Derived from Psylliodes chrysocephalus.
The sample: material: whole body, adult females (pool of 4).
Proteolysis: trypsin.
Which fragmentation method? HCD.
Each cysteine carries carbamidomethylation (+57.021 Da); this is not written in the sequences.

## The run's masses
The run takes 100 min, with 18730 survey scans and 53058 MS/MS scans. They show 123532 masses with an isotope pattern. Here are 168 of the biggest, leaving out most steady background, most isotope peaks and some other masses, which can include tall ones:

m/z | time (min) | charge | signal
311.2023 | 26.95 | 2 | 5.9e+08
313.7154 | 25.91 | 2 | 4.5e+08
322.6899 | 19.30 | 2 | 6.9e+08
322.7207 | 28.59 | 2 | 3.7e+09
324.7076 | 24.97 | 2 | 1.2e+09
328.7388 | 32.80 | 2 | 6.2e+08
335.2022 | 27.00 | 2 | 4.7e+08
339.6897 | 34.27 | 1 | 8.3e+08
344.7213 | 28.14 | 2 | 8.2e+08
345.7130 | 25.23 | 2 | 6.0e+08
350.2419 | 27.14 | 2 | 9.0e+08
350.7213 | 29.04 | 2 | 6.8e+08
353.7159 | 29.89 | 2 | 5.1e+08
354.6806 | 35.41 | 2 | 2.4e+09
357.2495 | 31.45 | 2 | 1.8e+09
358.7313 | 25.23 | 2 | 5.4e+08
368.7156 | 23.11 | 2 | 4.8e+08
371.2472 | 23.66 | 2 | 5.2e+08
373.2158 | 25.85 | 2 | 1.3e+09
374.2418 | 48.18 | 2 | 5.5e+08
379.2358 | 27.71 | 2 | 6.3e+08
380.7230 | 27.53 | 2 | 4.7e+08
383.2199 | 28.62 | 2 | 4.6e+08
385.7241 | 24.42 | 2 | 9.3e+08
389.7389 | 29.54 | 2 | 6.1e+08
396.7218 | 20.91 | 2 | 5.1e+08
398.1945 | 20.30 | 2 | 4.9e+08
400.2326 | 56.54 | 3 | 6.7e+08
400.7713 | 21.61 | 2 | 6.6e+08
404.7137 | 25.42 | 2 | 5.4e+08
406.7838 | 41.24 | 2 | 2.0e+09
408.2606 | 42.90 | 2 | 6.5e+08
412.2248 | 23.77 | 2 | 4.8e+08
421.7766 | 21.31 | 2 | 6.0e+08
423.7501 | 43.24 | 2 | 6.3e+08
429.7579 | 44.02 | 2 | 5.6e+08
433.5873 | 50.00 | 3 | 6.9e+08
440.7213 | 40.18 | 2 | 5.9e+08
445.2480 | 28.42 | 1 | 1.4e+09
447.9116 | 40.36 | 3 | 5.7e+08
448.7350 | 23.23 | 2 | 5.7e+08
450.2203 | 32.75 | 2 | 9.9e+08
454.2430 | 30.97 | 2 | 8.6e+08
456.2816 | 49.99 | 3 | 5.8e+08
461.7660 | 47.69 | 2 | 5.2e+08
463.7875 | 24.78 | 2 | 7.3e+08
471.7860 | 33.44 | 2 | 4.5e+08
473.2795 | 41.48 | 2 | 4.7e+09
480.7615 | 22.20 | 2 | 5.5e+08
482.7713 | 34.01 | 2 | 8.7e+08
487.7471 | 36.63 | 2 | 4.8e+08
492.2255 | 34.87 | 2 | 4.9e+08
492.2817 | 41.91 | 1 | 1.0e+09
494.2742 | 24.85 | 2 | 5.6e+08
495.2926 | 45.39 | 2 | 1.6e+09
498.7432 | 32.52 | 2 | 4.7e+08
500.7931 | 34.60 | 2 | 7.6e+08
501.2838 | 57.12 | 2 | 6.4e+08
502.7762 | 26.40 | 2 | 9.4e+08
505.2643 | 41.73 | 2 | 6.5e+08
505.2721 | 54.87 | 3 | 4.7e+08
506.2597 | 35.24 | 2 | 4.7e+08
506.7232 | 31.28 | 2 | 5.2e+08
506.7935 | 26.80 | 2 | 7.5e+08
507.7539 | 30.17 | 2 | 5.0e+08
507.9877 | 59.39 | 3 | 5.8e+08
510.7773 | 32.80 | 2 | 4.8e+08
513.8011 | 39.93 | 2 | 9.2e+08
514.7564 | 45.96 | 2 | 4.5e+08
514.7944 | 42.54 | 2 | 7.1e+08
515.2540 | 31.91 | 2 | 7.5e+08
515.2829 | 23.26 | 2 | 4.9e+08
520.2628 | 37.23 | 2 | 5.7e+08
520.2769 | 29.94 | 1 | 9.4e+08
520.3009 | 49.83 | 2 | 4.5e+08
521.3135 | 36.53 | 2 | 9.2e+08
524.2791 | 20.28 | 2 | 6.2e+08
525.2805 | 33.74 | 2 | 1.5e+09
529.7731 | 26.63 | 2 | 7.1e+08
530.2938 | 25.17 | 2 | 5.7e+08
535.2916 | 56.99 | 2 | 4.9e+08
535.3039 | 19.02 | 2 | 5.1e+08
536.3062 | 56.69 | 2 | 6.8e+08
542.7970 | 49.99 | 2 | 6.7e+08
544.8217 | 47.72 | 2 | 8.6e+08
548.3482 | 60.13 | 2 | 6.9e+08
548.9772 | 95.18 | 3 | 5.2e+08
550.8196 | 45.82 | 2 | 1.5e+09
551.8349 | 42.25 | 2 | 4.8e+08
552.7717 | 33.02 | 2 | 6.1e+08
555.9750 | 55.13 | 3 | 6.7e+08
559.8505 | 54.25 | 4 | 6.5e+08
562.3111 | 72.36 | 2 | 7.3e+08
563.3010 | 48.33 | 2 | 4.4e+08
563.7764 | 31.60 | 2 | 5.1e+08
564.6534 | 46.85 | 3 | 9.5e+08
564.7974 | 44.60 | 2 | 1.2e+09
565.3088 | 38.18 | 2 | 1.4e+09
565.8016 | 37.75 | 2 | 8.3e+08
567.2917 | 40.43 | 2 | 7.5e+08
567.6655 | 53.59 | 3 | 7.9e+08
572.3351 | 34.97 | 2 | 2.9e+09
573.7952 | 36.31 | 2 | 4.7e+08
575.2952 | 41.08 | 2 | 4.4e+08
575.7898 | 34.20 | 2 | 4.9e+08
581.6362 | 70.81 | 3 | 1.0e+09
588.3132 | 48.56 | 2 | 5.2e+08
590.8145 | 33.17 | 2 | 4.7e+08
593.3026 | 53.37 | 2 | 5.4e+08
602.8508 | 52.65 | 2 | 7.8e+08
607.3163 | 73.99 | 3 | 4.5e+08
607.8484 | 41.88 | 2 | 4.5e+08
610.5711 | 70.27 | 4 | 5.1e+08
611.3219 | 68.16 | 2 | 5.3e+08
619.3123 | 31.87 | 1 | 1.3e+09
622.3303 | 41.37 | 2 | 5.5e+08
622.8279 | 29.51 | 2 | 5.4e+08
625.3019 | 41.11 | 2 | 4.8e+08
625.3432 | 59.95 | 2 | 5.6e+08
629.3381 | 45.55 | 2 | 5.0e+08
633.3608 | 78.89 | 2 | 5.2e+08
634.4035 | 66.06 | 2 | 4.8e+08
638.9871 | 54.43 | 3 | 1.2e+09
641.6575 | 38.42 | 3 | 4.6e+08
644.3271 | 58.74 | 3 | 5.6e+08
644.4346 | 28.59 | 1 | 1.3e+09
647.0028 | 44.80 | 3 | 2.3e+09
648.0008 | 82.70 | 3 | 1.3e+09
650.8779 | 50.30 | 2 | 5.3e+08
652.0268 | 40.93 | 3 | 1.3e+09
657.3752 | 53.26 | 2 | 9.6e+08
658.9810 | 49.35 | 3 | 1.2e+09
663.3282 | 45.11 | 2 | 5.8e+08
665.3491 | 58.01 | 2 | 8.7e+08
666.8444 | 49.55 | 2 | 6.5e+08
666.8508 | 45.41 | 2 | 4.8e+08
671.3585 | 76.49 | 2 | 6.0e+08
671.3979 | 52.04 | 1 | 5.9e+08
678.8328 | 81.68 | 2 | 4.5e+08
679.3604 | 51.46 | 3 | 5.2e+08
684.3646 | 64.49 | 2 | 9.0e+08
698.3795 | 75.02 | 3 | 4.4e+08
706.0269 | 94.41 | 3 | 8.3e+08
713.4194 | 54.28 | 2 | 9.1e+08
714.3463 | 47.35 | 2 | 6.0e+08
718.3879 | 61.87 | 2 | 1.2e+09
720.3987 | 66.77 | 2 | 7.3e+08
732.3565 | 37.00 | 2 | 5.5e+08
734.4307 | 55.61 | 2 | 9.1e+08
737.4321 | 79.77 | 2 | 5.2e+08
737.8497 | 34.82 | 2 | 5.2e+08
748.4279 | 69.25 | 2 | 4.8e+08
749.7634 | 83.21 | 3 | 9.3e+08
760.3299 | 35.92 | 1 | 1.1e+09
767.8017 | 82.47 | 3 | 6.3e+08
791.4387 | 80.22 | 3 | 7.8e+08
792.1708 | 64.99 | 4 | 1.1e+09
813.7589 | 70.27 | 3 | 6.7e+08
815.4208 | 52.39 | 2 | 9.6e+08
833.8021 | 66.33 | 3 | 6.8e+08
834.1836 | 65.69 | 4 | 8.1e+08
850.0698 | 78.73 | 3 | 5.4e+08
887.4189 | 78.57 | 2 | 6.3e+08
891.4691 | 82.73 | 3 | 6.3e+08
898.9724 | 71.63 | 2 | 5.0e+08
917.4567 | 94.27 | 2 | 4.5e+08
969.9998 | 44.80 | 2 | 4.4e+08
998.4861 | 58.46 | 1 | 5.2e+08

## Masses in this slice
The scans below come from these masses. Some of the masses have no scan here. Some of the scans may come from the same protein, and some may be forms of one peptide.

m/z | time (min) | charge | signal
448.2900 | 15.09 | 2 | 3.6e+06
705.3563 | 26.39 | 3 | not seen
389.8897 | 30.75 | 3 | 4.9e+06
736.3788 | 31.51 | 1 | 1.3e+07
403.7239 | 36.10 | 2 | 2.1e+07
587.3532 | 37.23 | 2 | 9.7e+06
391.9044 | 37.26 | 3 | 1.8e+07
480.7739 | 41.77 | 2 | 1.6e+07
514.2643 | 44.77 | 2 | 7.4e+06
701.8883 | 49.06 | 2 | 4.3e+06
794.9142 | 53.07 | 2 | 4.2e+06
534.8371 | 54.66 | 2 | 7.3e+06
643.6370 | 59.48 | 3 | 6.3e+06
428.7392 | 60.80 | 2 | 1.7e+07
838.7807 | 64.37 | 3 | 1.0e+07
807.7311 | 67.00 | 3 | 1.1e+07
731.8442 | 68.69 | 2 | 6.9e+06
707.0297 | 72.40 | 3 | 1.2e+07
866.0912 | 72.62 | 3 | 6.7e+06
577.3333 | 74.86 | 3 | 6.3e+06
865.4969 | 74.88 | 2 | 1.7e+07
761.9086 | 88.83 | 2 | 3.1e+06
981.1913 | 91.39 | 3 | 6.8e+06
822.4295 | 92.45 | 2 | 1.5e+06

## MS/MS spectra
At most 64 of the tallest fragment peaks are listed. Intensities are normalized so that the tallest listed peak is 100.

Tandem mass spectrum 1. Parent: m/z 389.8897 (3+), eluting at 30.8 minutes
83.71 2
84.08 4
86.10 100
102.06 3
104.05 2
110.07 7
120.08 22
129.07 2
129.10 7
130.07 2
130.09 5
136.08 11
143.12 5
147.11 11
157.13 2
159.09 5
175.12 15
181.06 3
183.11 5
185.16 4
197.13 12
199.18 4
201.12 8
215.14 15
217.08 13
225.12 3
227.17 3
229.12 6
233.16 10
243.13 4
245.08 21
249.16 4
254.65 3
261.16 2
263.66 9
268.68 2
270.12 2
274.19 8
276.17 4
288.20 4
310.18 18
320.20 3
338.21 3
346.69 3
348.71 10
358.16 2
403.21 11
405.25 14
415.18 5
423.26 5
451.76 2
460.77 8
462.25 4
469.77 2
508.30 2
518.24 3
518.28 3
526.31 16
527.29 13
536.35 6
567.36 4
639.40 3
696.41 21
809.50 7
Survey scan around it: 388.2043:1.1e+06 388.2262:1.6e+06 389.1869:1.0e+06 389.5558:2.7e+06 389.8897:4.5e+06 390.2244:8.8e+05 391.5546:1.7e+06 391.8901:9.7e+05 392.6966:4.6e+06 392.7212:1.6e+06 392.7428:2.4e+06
Peptide candidates: {"IDELGLHTLR at M+1": "firm"}
Peak annotations: imm. L/I 86.10; imm. E 102.06; imm. H 110.07; y1 175.12; internal TL-H2O 197.13; a2 201.12; internal TL 215.14; internal DE-CO 217.08; internal EL-H2O 225.12; b2 229.12; internal EL 243.13; internal DE 245.08; y4-H2O²⁺ 254.65; y4²⁺ 263.66; y2 288.20; y5²⁺ 320.20; y6²⁺ 348.71; b3 358.16; y7²⁺ 405.25; internal DELG 415.18; y8-H2O²⁺ 460.77; y8²⁺ 469.77; y4-H2O 508.30; y9-H2O²⁺ 518.28; y4 526.31; y9²⁺ 527.29; y5 639.40; y6 696.41; y7 809.50

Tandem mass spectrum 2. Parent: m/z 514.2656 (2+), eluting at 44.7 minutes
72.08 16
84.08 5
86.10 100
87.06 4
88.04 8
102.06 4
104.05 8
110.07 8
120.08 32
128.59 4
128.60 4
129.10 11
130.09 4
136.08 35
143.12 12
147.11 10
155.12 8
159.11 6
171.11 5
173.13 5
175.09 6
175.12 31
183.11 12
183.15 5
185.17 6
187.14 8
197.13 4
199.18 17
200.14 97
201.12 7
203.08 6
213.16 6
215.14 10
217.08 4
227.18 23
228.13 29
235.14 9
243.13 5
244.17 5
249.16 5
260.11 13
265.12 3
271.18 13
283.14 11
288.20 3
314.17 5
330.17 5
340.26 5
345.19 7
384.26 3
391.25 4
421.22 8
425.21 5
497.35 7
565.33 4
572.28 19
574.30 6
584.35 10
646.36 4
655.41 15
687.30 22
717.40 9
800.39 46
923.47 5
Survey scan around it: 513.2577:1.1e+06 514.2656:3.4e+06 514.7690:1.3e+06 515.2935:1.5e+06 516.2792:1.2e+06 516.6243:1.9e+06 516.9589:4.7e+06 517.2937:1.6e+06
Peptide candidates: {"NIIDFYSR": "firm"}
Peak annotations: imm. L/I 86.10; a1 87.06; imm. D 88.04; imm. F 120.08; imm. Y 136.08; y1 175.12; internal II-CO 199.18; a2 200.14; internal II 227.18; b2 228.13; y3 425.21; y4 572.28; y6 800.39

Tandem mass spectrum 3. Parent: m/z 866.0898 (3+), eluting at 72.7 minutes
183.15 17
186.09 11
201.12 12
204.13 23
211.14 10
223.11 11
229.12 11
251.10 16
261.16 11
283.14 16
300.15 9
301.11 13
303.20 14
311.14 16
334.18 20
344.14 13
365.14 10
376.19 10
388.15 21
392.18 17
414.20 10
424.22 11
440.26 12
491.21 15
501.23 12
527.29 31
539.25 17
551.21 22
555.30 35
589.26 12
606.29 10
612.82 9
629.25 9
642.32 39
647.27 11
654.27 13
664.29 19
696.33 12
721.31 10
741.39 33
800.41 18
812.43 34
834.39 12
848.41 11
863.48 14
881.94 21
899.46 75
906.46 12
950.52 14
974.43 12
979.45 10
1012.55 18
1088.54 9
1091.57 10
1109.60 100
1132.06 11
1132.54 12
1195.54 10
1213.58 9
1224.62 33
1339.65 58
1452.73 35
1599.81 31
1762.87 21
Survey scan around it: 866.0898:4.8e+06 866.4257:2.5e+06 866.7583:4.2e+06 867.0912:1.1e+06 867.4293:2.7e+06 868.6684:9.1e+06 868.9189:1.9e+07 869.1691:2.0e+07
Peptide candidates: {"AVYSNADIYFLDDPLSAVDSHVGK": "firm"}
Peak annotations: internal PL-CO 183.15; internal NA 186.09; internal LS 201.12; y2 204.13; internal PL 211.14; internal YS-CO 223.11; internal DI 229.12; internal YS 251.10; internal FL 261.16; internal YF-CO 283.14; internal ADI 300.15; internal NAD 301.11; y3 303.20; internal YF 311.14; b3 334.18; internal LDD 344.14; internal YSN 365.14; internal SNAD 388.15; internal DIY 392.18; internal NADI 414.20; internal IYF 424.22; y4 440.26; internal FLDD 491.21; y5 527.29; internal DIYF 539.25; y11²⁺ 555.30; b6-NH3 589.26; b6 606.29; y12²⁺ 612.82; y6 642.32; y7 741.39; y15²⁺ 800.41; y8 812.43; b8 834.39; y16²⁺ 881.94; y9 899.46; b9-H2O 979.45; y10 1012.55; y20²⁺ 1088.54; y11-H2O 1091.57; y11 1109.60; y21²⁺ 1132.06; y22²⁺ 1213.58; y12 1224.62; y13 1339.65; y14 1452.73; y15 1599.81; y16 1762.87

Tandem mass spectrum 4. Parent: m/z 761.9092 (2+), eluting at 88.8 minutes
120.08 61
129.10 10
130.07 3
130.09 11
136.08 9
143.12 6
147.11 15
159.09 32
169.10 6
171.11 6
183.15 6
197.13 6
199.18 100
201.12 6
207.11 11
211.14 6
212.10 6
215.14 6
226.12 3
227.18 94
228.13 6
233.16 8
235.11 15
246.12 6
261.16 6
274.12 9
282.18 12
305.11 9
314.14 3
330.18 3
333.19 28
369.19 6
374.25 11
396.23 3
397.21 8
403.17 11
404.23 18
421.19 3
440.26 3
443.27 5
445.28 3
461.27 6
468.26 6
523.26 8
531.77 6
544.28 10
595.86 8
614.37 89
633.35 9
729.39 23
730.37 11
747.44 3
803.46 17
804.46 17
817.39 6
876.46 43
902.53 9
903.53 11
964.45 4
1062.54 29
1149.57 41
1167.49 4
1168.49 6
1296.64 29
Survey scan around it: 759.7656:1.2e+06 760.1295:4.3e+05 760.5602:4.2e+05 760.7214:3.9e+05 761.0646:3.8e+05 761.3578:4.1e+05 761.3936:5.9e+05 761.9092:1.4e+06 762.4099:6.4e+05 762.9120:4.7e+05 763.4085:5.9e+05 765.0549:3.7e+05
Peptide candidates: {"LLFSWFDPLAWK": "firm"}
Peak annotations: imm. F 120.08; y1-H2O 129.10; y1-NH3 130.09; y1 147.11; imm. W 159.09; internal PL-CO 183.15; a2 199.18; internal FS-CO 207.11; internal PL 211.14; b2 227.18; internal LF-CO 233.16; internal FS 235.11; internal SW-CO 246.12; internal LF 261.16; internal SW 274.12; internal PLA 282.18; y2 333.19; b3 374.25; internal DPLA 397.21; internal FSW-H2O 403.17; y3 404.23; internal FSW 421.19; b4-H2O 443.27; b4 461.27; internal PLAW 468.26; y8-NH3²⁺ 523.26; y8²⁺ 531.77; y5 614.37; y6 729.39; y7 876.46; y8 1062.54; y9 1149.57; y10 1296.64

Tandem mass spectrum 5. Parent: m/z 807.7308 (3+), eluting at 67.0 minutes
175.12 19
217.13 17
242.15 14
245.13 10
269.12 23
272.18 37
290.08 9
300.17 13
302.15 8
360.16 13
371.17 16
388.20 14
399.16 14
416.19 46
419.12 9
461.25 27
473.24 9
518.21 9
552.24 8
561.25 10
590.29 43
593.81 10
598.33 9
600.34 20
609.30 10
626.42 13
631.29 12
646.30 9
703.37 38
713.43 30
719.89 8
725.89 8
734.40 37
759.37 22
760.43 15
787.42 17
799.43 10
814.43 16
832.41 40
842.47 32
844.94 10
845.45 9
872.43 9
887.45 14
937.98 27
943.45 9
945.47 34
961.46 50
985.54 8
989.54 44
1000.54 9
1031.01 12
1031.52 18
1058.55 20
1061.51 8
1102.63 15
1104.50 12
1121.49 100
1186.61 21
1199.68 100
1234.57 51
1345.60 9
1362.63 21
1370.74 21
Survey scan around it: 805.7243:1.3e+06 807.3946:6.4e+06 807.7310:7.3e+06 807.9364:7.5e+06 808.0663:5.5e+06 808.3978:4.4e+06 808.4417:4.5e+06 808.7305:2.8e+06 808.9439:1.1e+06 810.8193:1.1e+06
Peptide candidates: {"WIKPGMTMIQICEELENTAR at M+1": "firm"}
Peak annotations: y1 175.12; internal IQ 242.15; a2 272.18; internal CE 290.08; b2 300.17; internal CEE 419.12; y4 461.25; b8²⁺ 473.24; internal PGMTM 518.21; y9-H2O²⁺ 552.24; y9²⁺ 561.25; y5 590.29; b10²⁺ 593.81; internal PGMTMI 631.29; y6 703.37; b7 814.43; y7 832.41; y8-H2O 943.45; b8 945.47; y8 961.46; b9 1058.55; y9 1121.49; b10 1186.61; y10 1234.57; y11-NH3 1345.60; y11 1362.63

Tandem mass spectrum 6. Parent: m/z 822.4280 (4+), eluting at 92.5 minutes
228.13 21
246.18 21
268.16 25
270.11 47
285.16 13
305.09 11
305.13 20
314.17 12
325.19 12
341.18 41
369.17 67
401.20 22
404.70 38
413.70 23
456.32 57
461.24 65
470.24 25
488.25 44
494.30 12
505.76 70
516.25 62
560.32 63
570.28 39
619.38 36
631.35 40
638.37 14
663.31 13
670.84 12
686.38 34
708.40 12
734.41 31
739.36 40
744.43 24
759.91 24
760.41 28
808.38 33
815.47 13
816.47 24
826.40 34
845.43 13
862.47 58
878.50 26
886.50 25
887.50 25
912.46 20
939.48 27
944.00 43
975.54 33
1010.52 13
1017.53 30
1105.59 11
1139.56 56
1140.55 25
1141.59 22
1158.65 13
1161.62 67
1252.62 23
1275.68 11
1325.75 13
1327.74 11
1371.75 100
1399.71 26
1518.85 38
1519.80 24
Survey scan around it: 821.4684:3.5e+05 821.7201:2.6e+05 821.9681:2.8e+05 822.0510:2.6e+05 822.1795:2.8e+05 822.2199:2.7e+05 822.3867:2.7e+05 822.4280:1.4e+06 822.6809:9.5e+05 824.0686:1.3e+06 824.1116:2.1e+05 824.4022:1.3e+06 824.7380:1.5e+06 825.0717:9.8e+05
Peptide candidates: {"QTDPPTVSIAELFPDGVFPIGEIQDYPLVK at M+1": "firm"}
Peak annotations: y2 246.18; internal PIG 268.16; internal PDG 270.11; internal IAE 314.17; internal PDGV 369.17; internal SIAE 401.20; y4 456.32; internal AELF 461.24; internal PDGVF 516.25; y5 619.38; y12²⁺ 686.38; y6 734.41; b7 739.36; y13²⁺ 759.91; y13²⁺+i 760.41; b8-H2O 808.38; b8 826.40; y7-NH3 845.43; y7 862.47; b9 939.48; y17²⁺ 944.00; y8 975.54; b10 1010.52; y18²⁺ 1017.53; b11 1139.56; y10 1161.62; y12 1371.75; b13 1399.71; y28-H2O²⁺ 1519.80

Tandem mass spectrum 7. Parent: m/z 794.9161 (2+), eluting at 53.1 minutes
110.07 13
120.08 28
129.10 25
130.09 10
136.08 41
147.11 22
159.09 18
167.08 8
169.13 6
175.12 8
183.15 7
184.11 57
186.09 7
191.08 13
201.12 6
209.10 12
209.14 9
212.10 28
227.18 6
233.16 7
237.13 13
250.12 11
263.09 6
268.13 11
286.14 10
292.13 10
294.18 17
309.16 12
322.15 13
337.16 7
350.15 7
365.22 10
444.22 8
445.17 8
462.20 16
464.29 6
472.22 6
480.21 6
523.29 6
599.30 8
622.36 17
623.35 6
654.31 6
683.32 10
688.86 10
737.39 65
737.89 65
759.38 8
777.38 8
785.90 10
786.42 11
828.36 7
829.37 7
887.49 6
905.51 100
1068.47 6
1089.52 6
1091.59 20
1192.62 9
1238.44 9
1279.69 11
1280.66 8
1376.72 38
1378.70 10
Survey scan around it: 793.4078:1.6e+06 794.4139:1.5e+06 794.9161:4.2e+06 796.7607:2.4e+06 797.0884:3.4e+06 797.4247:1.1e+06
Peptide candidates: {"NPPSTWPSVGTVAFK at M+1": "firm"}
Peak annotations: imm. F 120.08; y1-H2O 129.10; y1-NH3 130.09; y1 147.11; imm. W 159.09; a2 184.11; internal TV 201.12; b2 212.10; internal PST-H2O 268.13; internal PST 286.14; b3-NH3 292.13; y2 294.18; b3 309.16; y4 464.29; internal PSTW 472.22; b5-NH3 480.21; y6 622.36; b6 683.32; y13²⁺ 688.86; y14²⁺ 737.39; y14²⁺+i 737.89; parent-NH3²⁺ 785.90; y9-H2O 887.49; y9 905.51; y10 1091.59; y13 1376.72

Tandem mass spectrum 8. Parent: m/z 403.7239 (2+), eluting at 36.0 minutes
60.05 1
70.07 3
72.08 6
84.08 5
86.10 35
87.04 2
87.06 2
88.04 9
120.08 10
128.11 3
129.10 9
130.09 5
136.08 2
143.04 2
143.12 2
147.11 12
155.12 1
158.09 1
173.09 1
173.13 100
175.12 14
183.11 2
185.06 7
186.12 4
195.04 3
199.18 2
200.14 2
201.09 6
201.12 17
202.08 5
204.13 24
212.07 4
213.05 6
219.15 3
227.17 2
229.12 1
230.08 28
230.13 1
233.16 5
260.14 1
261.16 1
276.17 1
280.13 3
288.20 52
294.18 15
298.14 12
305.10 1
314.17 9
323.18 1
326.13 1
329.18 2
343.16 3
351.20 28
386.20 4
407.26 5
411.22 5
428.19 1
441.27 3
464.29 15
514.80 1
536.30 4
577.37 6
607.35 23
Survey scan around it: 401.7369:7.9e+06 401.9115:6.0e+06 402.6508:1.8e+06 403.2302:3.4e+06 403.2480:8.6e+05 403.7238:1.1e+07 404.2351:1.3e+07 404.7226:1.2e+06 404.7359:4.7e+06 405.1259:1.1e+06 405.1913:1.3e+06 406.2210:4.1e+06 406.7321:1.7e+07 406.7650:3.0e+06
Peptide candidates: {"DNILFGK": "firm"}
Peak annotations: imm. K-NH3 84.08; imm. L/I 86.10; imm. N 87.06; a1 88.04; imm. F 120.08; y1-H2O 129.10; y1-NH3 130.09; y1 147.11; y2-H2O 186.12; a2 202.08; y2 204.13; b2-H2O 212.07; b2-NH3 213.05; b2 230.08; b3-NH3 326.13; b3 343.16; y3 351.20; y4 464.29; y5 577.37

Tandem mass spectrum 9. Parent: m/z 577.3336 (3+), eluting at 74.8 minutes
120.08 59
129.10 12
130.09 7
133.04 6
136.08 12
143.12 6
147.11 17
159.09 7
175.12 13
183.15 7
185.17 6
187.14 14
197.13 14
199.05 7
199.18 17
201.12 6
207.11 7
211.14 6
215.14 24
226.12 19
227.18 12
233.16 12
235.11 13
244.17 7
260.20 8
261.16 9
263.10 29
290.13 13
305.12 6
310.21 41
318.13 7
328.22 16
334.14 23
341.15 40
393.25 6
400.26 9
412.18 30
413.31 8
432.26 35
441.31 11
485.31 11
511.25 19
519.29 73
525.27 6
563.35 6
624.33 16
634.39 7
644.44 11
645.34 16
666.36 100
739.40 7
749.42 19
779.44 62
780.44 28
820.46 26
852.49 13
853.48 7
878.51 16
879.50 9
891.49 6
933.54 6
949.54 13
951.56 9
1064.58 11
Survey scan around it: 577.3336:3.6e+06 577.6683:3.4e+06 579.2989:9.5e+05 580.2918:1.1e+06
Peptide candidates: {"LTIIPQDAVLFSGSLR": "firm"}
Peak annotations: imm. F 120.08; y1 175.12; internal IP-CO 183.15; a2 187.14; b2-H2O 197.13; internal II-CO 199.18; internal SL 201.12; internal FS-CO 207.11; internal IP 211.14; b2 215.14; internal PQ 226.12; internal II 227.18; internal LF-CO 233.16; internal FS 235.11; internal LF 261.16; b3-H2O 310.21; b3 328.22; internal PQD 341.15; internal PQDA 412.18; a4 413.31; y4 432.26; b4 441.31; internal PQDAV 511.25; y5 519.29; internal PQDAVL 624.33; y12²⁺ 645.34; y6 666.36; y14-H2O²⁺ 749.42; y7 779.44; y8 878.51; b9-H2O 933.54; y9 949.54; y10 1064.58

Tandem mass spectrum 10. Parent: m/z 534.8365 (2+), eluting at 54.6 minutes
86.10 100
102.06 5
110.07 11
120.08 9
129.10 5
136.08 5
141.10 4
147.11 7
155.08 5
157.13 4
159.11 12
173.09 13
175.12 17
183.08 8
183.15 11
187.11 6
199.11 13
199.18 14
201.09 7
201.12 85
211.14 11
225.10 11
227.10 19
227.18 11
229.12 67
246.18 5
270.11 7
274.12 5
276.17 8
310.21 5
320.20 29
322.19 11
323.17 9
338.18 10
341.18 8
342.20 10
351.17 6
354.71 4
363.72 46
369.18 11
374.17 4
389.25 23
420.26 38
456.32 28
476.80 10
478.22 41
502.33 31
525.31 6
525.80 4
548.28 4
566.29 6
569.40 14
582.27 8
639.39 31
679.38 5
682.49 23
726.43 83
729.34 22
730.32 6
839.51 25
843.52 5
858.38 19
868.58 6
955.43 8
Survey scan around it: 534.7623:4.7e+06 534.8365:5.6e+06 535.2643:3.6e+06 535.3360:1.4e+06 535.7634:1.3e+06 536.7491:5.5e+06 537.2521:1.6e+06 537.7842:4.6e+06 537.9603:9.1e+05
Peptide candidates: {"EASVLLPLVK": "firm"}
Peak annotations: imm. L/I 86.10; a1 102.06; y1-H2O 129.10; y1 147.11; a2 173.09; b2-H2O 183.08; b2 201.09; y2 246.18; b3-H2O 270.11; internal PLV 310.21; b4-H2O 369.18; y4 456.32; y5 569.40; y6 682.49; y8 868.58

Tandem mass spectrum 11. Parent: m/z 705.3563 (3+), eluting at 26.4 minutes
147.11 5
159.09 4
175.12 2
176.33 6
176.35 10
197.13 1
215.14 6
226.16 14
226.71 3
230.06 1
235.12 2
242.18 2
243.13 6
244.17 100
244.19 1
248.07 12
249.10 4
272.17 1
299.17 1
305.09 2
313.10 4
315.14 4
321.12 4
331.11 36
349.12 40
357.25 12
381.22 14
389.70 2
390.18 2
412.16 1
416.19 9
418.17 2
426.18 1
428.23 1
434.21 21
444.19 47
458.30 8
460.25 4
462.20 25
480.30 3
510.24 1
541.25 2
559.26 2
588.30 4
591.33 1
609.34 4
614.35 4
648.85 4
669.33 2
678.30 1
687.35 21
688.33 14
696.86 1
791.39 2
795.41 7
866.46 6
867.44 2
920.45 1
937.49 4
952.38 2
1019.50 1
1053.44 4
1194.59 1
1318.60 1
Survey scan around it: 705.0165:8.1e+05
Peptide candidates: {"IKEYGEAQQEAAWEVPHK at M+1": "good"}
Peak annotations: y1 147.11; imm. W 159.09; b2 242.18; y3 381.22; y6-NH3²⁺ 389.70; y4 480.30; y5-H2O 591.33; y5 609.34; y12-H2O²⁺ 688.33; b7 791.39; y6 795.41; y7 866.46; y8-NH3 920.45; y8 937.49; y10 1194.59

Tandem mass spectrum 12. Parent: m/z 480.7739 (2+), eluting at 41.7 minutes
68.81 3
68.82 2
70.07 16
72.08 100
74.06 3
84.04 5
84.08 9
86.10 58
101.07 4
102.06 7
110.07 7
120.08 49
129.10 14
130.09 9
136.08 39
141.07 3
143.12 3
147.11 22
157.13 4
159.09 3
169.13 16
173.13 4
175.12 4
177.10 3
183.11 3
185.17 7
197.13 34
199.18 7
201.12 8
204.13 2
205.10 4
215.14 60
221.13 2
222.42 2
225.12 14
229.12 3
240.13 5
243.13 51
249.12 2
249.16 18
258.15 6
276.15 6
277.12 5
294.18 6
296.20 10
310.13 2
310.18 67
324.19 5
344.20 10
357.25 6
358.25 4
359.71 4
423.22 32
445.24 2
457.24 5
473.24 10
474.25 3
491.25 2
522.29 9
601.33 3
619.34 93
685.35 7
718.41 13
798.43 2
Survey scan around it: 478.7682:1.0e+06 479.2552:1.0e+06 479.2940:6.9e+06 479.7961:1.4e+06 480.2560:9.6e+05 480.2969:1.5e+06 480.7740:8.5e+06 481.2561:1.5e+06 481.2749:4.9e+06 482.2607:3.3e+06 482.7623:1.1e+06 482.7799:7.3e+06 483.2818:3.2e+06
Peptide candidates: {"ELVPVFEK": "firm"}
Peak annotations: imm. P 70.07; imm. V 72.08; imm. E-H2O 84.04; imm. K-NH3 84.08; imm. L/I 86.10; a1 102.06; imm. F 120.08; y1-H2O 129.10; y1-NH3 130.09; y1 147.11; internal VP-CO 169.13; internal VP 197.13; a2 215.14; b2-H2O 225.12; b2 243.13; internal FE-CO 249.12; y2-H2O 258.15; y2 276.15; internal FE 277.12; internal VPV 296.20; y5²⁺ 310.18; b3-H2O 324.19; internal PVF 344.20; y6²⁺ 359.71; y3 423.22; internal PVFE 473.24; y4 522.29; y5-H2O 601.33; y5 619.34; y6 718.41

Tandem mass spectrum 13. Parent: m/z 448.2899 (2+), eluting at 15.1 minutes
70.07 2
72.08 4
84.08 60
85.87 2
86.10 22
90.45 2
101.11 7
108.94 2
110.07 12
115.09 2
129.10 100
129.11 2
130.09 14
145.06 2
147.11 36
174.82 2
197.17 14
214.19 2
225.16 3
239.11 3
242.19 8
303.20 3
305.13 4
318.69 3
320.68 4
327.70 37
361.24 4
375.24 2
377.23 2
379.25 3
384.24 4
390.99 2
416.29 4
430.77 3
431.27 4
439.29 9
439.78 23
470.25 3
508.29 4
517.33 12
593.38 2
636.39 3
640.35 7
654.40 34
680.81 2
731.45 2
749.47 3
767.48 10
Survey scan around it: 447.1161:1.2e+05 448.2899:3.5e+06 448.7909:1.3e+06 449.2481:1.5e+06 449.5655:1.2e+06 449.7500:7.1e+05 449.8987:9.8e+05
Peptide candidates: {"KLHEKIK": "firm"}
Peak annotations: imm. K-NH3 84.08; imm. L/I 86.10; a1 101.11; imm. H 110.07; y1-H2O 129.10; y1-NH3 130.09; y1 147.11; a2 214.19; b2-NH3 225.16; b2 242.19; b5²⁺ 318.69; y5²⁺ 327.70; b3-H2O 361.24; b6²⁺ 375.24; b3 379.25; y6²⁺ 384.24; parent-H2O²⁺ 439.29; parent-NH3²⁺ 439.78; b4 508.29; y4 517.33; b5 636.39; y5 654.40; b6-H2O 731.45; b6 749.47; y6 767.48

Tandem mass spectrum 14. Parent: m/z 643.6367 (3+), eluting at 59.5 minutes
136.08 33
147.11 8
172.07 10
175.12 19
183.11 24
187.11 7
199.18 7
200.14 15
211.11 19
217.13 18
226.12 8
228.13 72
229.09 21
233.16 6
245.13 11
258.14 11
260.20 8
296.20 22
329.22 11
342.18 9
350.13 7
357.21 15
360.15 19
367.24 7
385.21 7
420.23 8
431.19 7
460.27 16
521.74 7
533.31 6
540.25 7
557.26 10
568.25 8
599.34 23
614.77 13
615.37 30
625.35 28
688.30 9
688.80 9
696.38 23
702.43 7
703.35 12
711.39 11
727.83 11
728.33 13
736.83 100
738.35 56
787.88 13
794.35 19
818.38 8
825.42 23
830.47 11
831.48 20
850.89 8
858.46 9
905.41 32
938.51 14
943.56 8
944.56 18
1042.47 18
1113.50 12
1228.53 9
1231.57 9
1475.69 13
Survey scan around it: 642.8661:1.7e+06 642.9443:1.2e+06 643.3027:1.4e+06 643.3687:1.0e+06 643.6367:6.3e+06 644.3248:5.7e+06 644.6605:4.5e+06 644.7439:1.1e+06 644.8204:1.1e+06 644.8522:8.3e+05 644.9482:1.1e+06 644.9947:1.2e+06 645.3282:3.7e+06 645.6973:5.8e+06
Peptide candidates: {"LNLDPFDAHSDQDVWR at M+1": "firm"}
Peak annotations: y1 175.12; a2 200.14; b2-NH3 211.11; internal PF-CO 217.13; b2 228.13; internal PF 245.13; internal DPF 360.15; internal PFDA 431.19; y3 460.27; y8²⁺ 521.74; y9²⁺ 557.26; internal PFDAH 568.25; y10²⁺ 614.77; y11²⁺ 688.30; y11²⁺+i 688.80; y5 703.35; y12-H2O²⁺ 727.83; y12-H2O²⁺+i 728.33; y12²⁺ 736.83; y13²⁺ 794.35; y6 818.38; y14²⁺ 850.89; y7 905.41; y8 1042.47; y9 1113.50; y10 1228.53

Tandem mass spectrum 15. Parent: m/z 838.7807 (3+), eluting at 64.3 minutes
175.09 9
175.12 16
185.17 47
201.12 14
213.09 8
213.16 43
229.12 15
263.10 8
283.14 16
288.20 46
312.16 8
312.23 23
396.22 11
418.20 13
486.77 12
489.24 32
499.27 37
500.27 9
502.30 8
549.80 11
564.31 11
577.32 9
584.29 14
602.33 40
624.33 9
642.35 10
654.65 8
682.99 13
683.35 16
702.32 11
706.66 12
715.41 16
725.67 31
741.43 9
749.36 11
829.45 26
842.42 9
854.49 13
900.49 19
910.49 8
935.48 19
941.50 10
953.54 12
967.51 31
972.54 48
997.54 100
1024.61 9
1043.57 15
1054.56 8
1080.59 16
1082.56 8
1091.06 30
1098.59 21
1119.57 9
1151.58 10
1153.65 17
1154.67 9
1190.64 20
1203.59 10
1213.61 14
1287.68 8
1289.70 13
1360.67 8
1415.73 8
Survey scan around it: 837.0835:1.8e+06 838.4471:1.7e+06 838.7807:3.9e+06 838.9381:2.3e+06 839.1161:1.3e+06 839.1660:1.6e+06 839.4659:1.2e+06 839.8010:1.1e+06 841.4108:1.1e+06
Peptide candidates: {"VIVLDKGEVAEFDTPANLLANER at M+1": "firm"}
Peak annotations: y1 175.12; a2 185.17; b2 213.16; internal FD 263.10; internal PAN 283.14; b3 312.23; internal PANL 396.22; y3 418.20; y4 489.24; y9²⁺ 499.27; y10²⁺ 549.80; b11²⁺ 577.32; y5 602.33; b12-NH3²⁺ 642.35; y6 715.41; y7 829.45; b8 854.49; y8 900.49; y9 997.54; b10 1024.61; y10-H2O 1080.59; y10 1098.59; b11 1153.65; y11 1213.61; y12 1360.67; b13 1415.73

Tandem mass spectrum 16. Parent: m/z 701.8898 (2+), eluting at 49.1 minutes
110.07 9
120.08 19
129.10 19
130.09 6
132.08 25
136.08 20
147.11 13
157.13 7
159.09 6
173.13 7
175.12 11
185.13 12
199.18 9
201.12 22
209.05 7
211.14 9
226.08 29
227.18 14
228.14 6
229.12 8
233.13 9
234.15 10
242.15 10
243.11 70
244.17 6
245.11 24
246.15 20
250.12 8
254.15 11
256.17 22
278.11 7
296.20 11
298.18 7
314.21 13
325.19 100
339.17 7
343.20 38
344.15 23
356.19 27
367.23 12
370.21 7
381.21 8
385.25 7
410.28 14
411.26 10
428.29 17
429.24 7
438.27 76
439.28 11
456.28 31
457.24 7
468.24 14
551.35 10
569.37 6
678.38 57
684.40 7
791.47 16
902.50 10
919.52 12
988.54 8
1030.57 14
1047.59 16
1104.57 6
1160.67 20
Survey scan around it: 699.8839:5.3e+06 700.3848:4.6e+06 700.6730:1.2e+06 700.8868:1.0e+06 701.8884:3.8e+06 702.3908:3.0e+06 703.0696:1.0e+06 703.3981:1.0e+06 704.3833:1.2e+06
Peptide candidates: {"NQLQQLPLSFSK": "firm"}
Peak annotations: imm. F 120.08; y1-H2O 129.10; y1-NH3 130.09; y1 147.11; b2-NH3 226.08; y2 234.15; b2 243.11; internal PLS 298.18; b3-NH3 339.17; b3 356.19; internal QLQ 370.21; y3 381.21; internal LPLS 411.26; y4 468.24; y6 678.38; y7 791.47; y8-NH3 902.50; y8 919.52; y9-NH3 1030.57; y9 1047.59; y10 1160.67

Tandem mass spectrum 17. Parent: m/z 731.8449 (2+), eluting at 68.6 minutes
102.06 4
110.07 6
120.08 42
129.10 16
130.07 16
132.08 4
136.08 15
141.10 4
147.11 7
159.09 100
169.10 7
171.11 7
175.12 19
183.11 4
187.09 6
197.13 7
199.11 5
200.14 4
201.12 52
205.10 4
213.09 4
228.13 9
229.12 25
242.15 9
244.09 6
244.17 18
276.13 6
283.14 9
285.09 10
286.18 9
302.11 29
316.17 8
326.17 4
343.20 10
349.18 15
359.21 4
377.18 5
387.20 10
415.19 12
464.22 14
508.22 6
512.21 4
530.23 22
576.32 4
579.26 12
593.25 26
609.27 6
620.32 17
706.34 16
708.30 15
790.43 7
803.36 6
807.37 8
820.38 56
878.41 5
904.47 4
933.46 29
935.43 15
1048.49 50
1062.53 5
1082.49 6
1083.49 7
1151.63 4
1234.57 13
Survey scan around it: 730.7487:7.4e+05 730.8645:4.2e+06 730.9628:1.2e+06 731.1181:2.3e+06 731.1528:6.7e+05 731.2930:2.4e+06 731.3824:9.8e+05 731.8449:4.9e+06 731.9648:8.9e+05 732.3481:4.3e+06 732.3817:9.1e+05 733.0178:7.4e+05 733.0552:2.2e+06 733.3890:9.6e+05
Peptide candidates: {"DLWDINIEDSSR": "firm"}
Peak annotations: imm. E 102.06; imm. W 159.09; y1 175.12; internal IN-CO 200.14; a2 201.12; internal IN 228.13; b2 229.12; internal WD 302.11; y3 349.18; a3 387.20; b3 415.19; b4-H2O 512.21; b4 530.23; y5 593.25; y10-NH3²⁺ 609.27; y6 706.34; y7-NH3 803.36; y7 820.38; y8 933.46; y9 1048.49; y10 1234.57

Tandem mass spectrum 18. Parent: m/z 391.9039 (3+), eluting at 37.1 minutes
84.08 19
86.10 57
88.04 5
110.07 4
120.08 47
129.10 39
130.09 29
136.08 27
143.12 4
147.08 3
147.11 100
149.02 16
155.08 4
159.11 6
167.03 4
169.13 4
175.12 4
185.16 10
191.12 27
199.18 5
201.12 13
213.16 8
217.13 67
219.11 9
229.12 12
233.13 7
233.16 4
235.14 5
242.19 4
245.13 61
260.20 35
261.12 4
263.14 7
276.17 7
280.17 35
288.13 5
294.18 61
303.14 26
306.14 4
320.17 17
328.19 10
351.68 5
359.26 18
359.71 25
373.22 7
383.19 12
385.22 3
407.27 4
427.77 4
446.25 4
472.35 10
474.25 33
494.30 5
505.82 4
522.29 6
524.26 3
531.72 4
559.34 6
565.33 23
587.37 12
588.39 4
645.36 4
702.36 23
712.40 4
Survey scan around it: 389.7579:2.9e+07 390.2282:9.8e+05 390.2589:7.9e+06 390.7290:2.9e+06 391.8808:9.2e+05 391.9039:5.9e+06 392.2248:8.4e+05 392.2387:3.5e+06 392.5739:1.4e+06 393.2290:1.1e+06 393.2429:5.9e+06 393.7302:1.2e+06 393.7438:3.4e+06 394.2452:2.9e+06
Peptide candidates: {"YRPGLDLVLK": "firm"}
Peak annotations: imm. K-NH3 84.08; imm. L/I 86.10; imm. D 88.04; y1-H2O 129.10; y1-NH3 130.09; imm. Y 136.08; y1 147.11; y2-H2O 242.19; y2 260.20; b2-NH3 303.14; b2 320.17; internal DLV 328.19; b6²⁺ 351.68; y3 359.26; internal PGLD 383.19; y8²⁺ 427.77; a4 446.25; y4 472.35; b4 474.25; y9²⁺ 505.82; y5 587.37; b6 702.36

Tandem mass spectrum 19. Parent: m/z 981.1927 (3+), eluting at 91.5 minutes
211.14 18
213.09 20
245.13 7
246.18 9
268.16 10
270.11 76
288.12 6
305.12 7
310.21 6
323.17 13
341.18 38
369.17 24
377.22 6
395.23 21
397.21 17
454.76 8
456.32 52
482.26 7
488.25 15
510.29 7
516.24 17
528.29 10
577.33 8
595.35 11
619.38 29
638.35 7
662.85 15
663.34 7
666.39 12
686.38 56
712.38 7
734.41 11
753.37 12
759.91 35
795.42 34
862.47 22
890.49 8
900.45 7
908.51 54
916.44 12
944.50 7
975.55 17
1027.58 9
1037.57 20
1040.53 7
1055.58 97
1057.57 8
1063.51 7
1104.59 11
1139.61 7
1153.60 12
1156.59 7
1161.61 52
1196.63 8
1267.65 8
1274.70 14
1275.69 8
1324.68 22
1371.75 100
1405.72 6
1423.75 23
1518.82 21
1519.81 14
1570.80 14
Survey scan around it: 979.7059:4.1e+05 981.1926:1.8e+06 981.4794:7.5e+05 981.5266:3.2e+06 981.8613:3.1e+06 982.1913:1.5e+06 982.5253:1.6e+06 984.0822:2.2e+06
Peptide candidates: {"PPTVSIAELFPDGVFPIGEIQDYPLVK": "firm"}
Peak annotations: internal PI 211.14; internal PD 213.09; internal FP 245.13; y2 246.18; a3 268.16; internal PDG 270.11; internal PLV 310.21; internal PDGV 369.17; b4-H2O 377.22; b4 395.23; internal PIGE 397.21; y4 456.32; b5 482.26; internal PIGEI 510.29; internal PDGVF 516.24; b6-H2O 577.33; b6 595.35; y5 619.38; internal PIGEIQ 638.35; b7 666.39; y12²⁺ 686.38; y6 734.41; y13²⁺ 759.91; b8 795.42; y7 862.47; b9-H2O 890.49; b9 908.51; y8 975.55; a10 1027.58; b10-H2O 1037.57; b10 1055.58; y9 1104.59; y10 1161.61; b12 1267.65; y11 1274.70; b13 1324.68; y12 1371.75; b14 1423.75; y13 1518.82; b15 1570.80

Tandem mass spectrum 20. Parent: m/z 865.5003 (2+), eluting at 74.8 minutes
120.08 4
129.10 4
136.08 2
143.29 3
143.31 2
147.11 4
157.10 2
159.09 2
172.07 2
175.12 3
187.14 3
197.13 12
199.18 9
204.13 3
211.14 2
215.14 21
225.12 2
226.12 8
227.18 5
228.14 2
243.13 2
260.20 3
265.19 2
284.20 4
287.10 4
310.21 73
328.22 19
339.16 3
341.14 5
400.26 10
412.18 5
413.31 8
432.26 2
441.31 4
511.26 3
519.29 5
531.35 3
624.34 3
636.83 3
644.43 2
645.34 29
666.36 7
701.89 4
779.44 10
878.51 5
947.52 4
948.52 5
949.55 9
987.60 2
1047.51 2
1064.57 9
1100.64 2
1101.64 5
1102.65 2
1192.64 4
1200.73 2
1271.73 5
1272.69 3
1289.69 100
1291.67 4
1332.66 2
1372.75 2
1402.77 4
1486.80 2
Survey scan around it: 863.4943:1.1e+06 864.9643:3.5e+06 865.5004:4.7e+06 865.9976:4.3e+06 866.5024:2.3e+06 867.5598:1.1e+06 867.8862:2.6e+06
The same neutral mass as scan 9, in a different charge state and at about the same time. Recurring here: that scan's y4, y5, y6, y7, y8, y9, y10 and y12²⁺.
Peptide candidates: {"LTIIPQDAVLFSGSLR": "firm"}
Peak annotations: imm. F 120.08; y1 175.12; a2 187.14; b2-H2O 197.13; internal II-CO 199.18; internal IP 211.14; b2 215.14; internal PQ 226.12; internal II 227.18; internal AVL 284.20; b3-H2O 310.21; b3 328.22; internal PQD 341.14; internal PQDA 412.18; a4 413.31; y4 432.26; b4 441.31; y5 519.29; internal PQDAVL 624.34; y12-NH3²⁺ 636.83; y12²⁺ 645.34; y6 666.36; y13²⁺ 701.89; y7 779.44; y8 878.51; y9 949.55; y10 1064.57; y11 1192.64; y12 1289.69; y13 1402.77

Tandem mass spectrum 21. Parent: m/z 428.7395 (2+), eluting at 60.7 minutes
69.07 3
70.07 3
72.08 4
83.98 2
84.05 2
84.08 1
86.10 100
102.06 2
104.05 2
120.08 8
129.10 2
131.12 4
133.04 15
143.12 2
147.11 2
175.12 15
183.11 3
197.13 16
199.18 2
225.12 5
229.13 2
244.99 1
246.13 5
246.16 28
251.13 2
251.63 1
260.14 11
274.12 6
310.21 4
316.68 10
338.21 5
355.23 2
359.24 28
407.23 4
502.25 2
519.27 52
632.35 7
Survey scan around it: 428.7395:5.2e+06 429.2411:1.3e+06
Peptide candidates: {"(pyro)-QLICLAR": "fair", "(pyro)-QLLCLAR": "speculative"}
These differ only by I and L, which have the same mass.
Peak annotations, assuming the first: a1 84.05; imm. L/I 86.10; imm. C(cam) 133.04; y1 175.12; a2 197.13; b2 225.12; y2-NH3 229.13; internal IC-CO 246.13; y2 246.16; y4-NH3²⁺ 251.63; y4²⁺ 260.14; internal IC 274.12; a3 310.21; y5²⁺ 316.68; b3 338.21; y3 359.24; y4-NH3 502.25; y4 519.27; y5 632.35

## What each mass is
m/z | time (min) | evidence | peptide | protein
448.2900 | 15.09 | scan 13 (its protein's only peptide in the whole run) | KLHEKIK | SAM domain-containing protein (A0A9P0DEH4) (rests on one peptide)
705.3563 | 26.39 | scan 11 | IKEYGEAQQEAAWEVPHK at M+1 | ABC-type glutathione-S-conjugate transporter (A0A9P0G7P5)
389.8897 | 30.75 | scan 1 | IDELGLHTLR at M+1 | ABC-type glutathione-S-conjugate transporter (A0A9P0G7P5)
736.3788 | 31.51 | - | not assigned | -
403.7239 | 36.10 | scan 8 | DNILFGK | ABC-type glutathione-S-conjugate transporter (A0A9P0G7P5)
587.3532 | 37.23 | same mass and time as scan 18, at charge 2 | YRPGLDLVLK | ABC-type glutathione-S-conjugate transporter (A0A9P0G7P5)
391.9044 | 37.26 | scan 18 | YRPGLDLVLK | ABC-type glutathione-S-conjugate transporter (A0A9P0G7P5)
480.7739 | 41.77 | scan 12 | ELVPVFEK | ABC-type glutathione-S-conjugate transporter (A0A9P0G7P5)
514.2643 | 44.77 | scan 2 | NIIDFYSR | Leucine-rich repeat-containing protein 59 (A0A9P0G6D4)
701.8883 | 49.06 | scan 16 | NQLQQLPLSFSK | Leucine-rich repeat-containing protein 59 (A0A9P0G6D4)
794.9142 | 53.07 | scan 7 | NPPSTWPSVGTVAFK at M+1 | ABC-type glutathione-S-conjugate transporter (A0A9P0G7P5)
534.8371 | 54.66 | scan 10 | EASVLLPLVK | ABC-type glutathione-S-conjugate transporter (A0A9P0G7P5)
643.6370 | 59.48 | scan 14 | LNLDPFDAHSDQDVWR at M+1 | ABC-type glutathione-S-conjugate transporter (A0A9P0G7P5)
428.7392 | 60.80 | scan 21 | (pyro)-QLICLAR (I or L uncertain) | ABC-type glutathione-S-conjugate transporter (A0A9P0G7P5)
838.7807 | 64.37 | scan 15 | VIVLDKGEVAEFDTPANLLANER at M+1 | ABC-type glutathione-S-conjugate transporter (A0A9P0G7P5)
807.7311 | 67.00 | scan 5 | WIKPGMTMIQICEELENTAR at M+1 | Methionine aminopeptidase 2 (A0A9P0G9B6)
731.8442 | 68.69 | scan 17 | DLWDINIEDSSR | ABC-type glutathione-S-conjugate transporter (A0A9P0G7P5)
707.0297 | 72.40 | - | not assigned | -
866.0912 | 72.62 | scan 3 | AVYSNADIYFLDDPLSAVDSHVGK | ABC-type glutathione-S-conjugate transporter (A0A9P0G7P5)
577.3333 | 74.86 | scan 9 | LTIIPQDAVLFSGSLR | ABC-type glutathione-S-conjugate transporter (A0A9P0G7P5)
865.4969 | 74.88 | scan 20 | LTIIPQDAVLFSGSLR | ABC-type glutathione-S-conjugate transporter (A0A9P0G7P5)
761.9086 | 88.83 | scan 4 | LLFSWFDPLAWK | ABC-type glutathione-S-conjugate transporter (A0A9P0G7P5)
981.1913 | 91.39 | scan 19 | PPTVSIAELFPDGVFPIGEIQDYPLVK | Methionine aminopeptidase 2 (A0A9P0G9B6)
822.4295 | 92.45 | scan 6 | QTDPPTVSIAELFPDGVFPIGEIQDYPLVK at M+1 | Methionine aminopeptidase 2 (A0A9P0G9B6)

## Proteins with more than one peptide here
- Scans 1, 3, 4, 7, 8, 9, 10, 11, 12, 14, 15, 17, 18, 20 and 21: 14 peptides of ABC-type glutathione-S-conjugate transporter (PSYICH_LOCUS5655, A0A9P0G7P5). These scans cover residues 263-274, 284-303, 342-351, 749-755, 806-829, 1454-1486, 1492-1501, 1548-1557, 1560-1591, 1626-1632 and 1687-1709 of its 1722 residues.
- Scans 2 and 16: 2 peptides of Leucine-rich repeat-containing protein 59 (PSYICH_LOCUS1295, A0A9P0G6D4). These scans cover residues 91-102 and 139-146 of its 335 residues.
- Scans 5, 6 and 19: 3 peptides of Methionine aminopeptidase 2 (PSYICH_LOCUS2544, A0A9P0G9B6). These scans cover residues 101-130 and 175-194 of its 467 residues.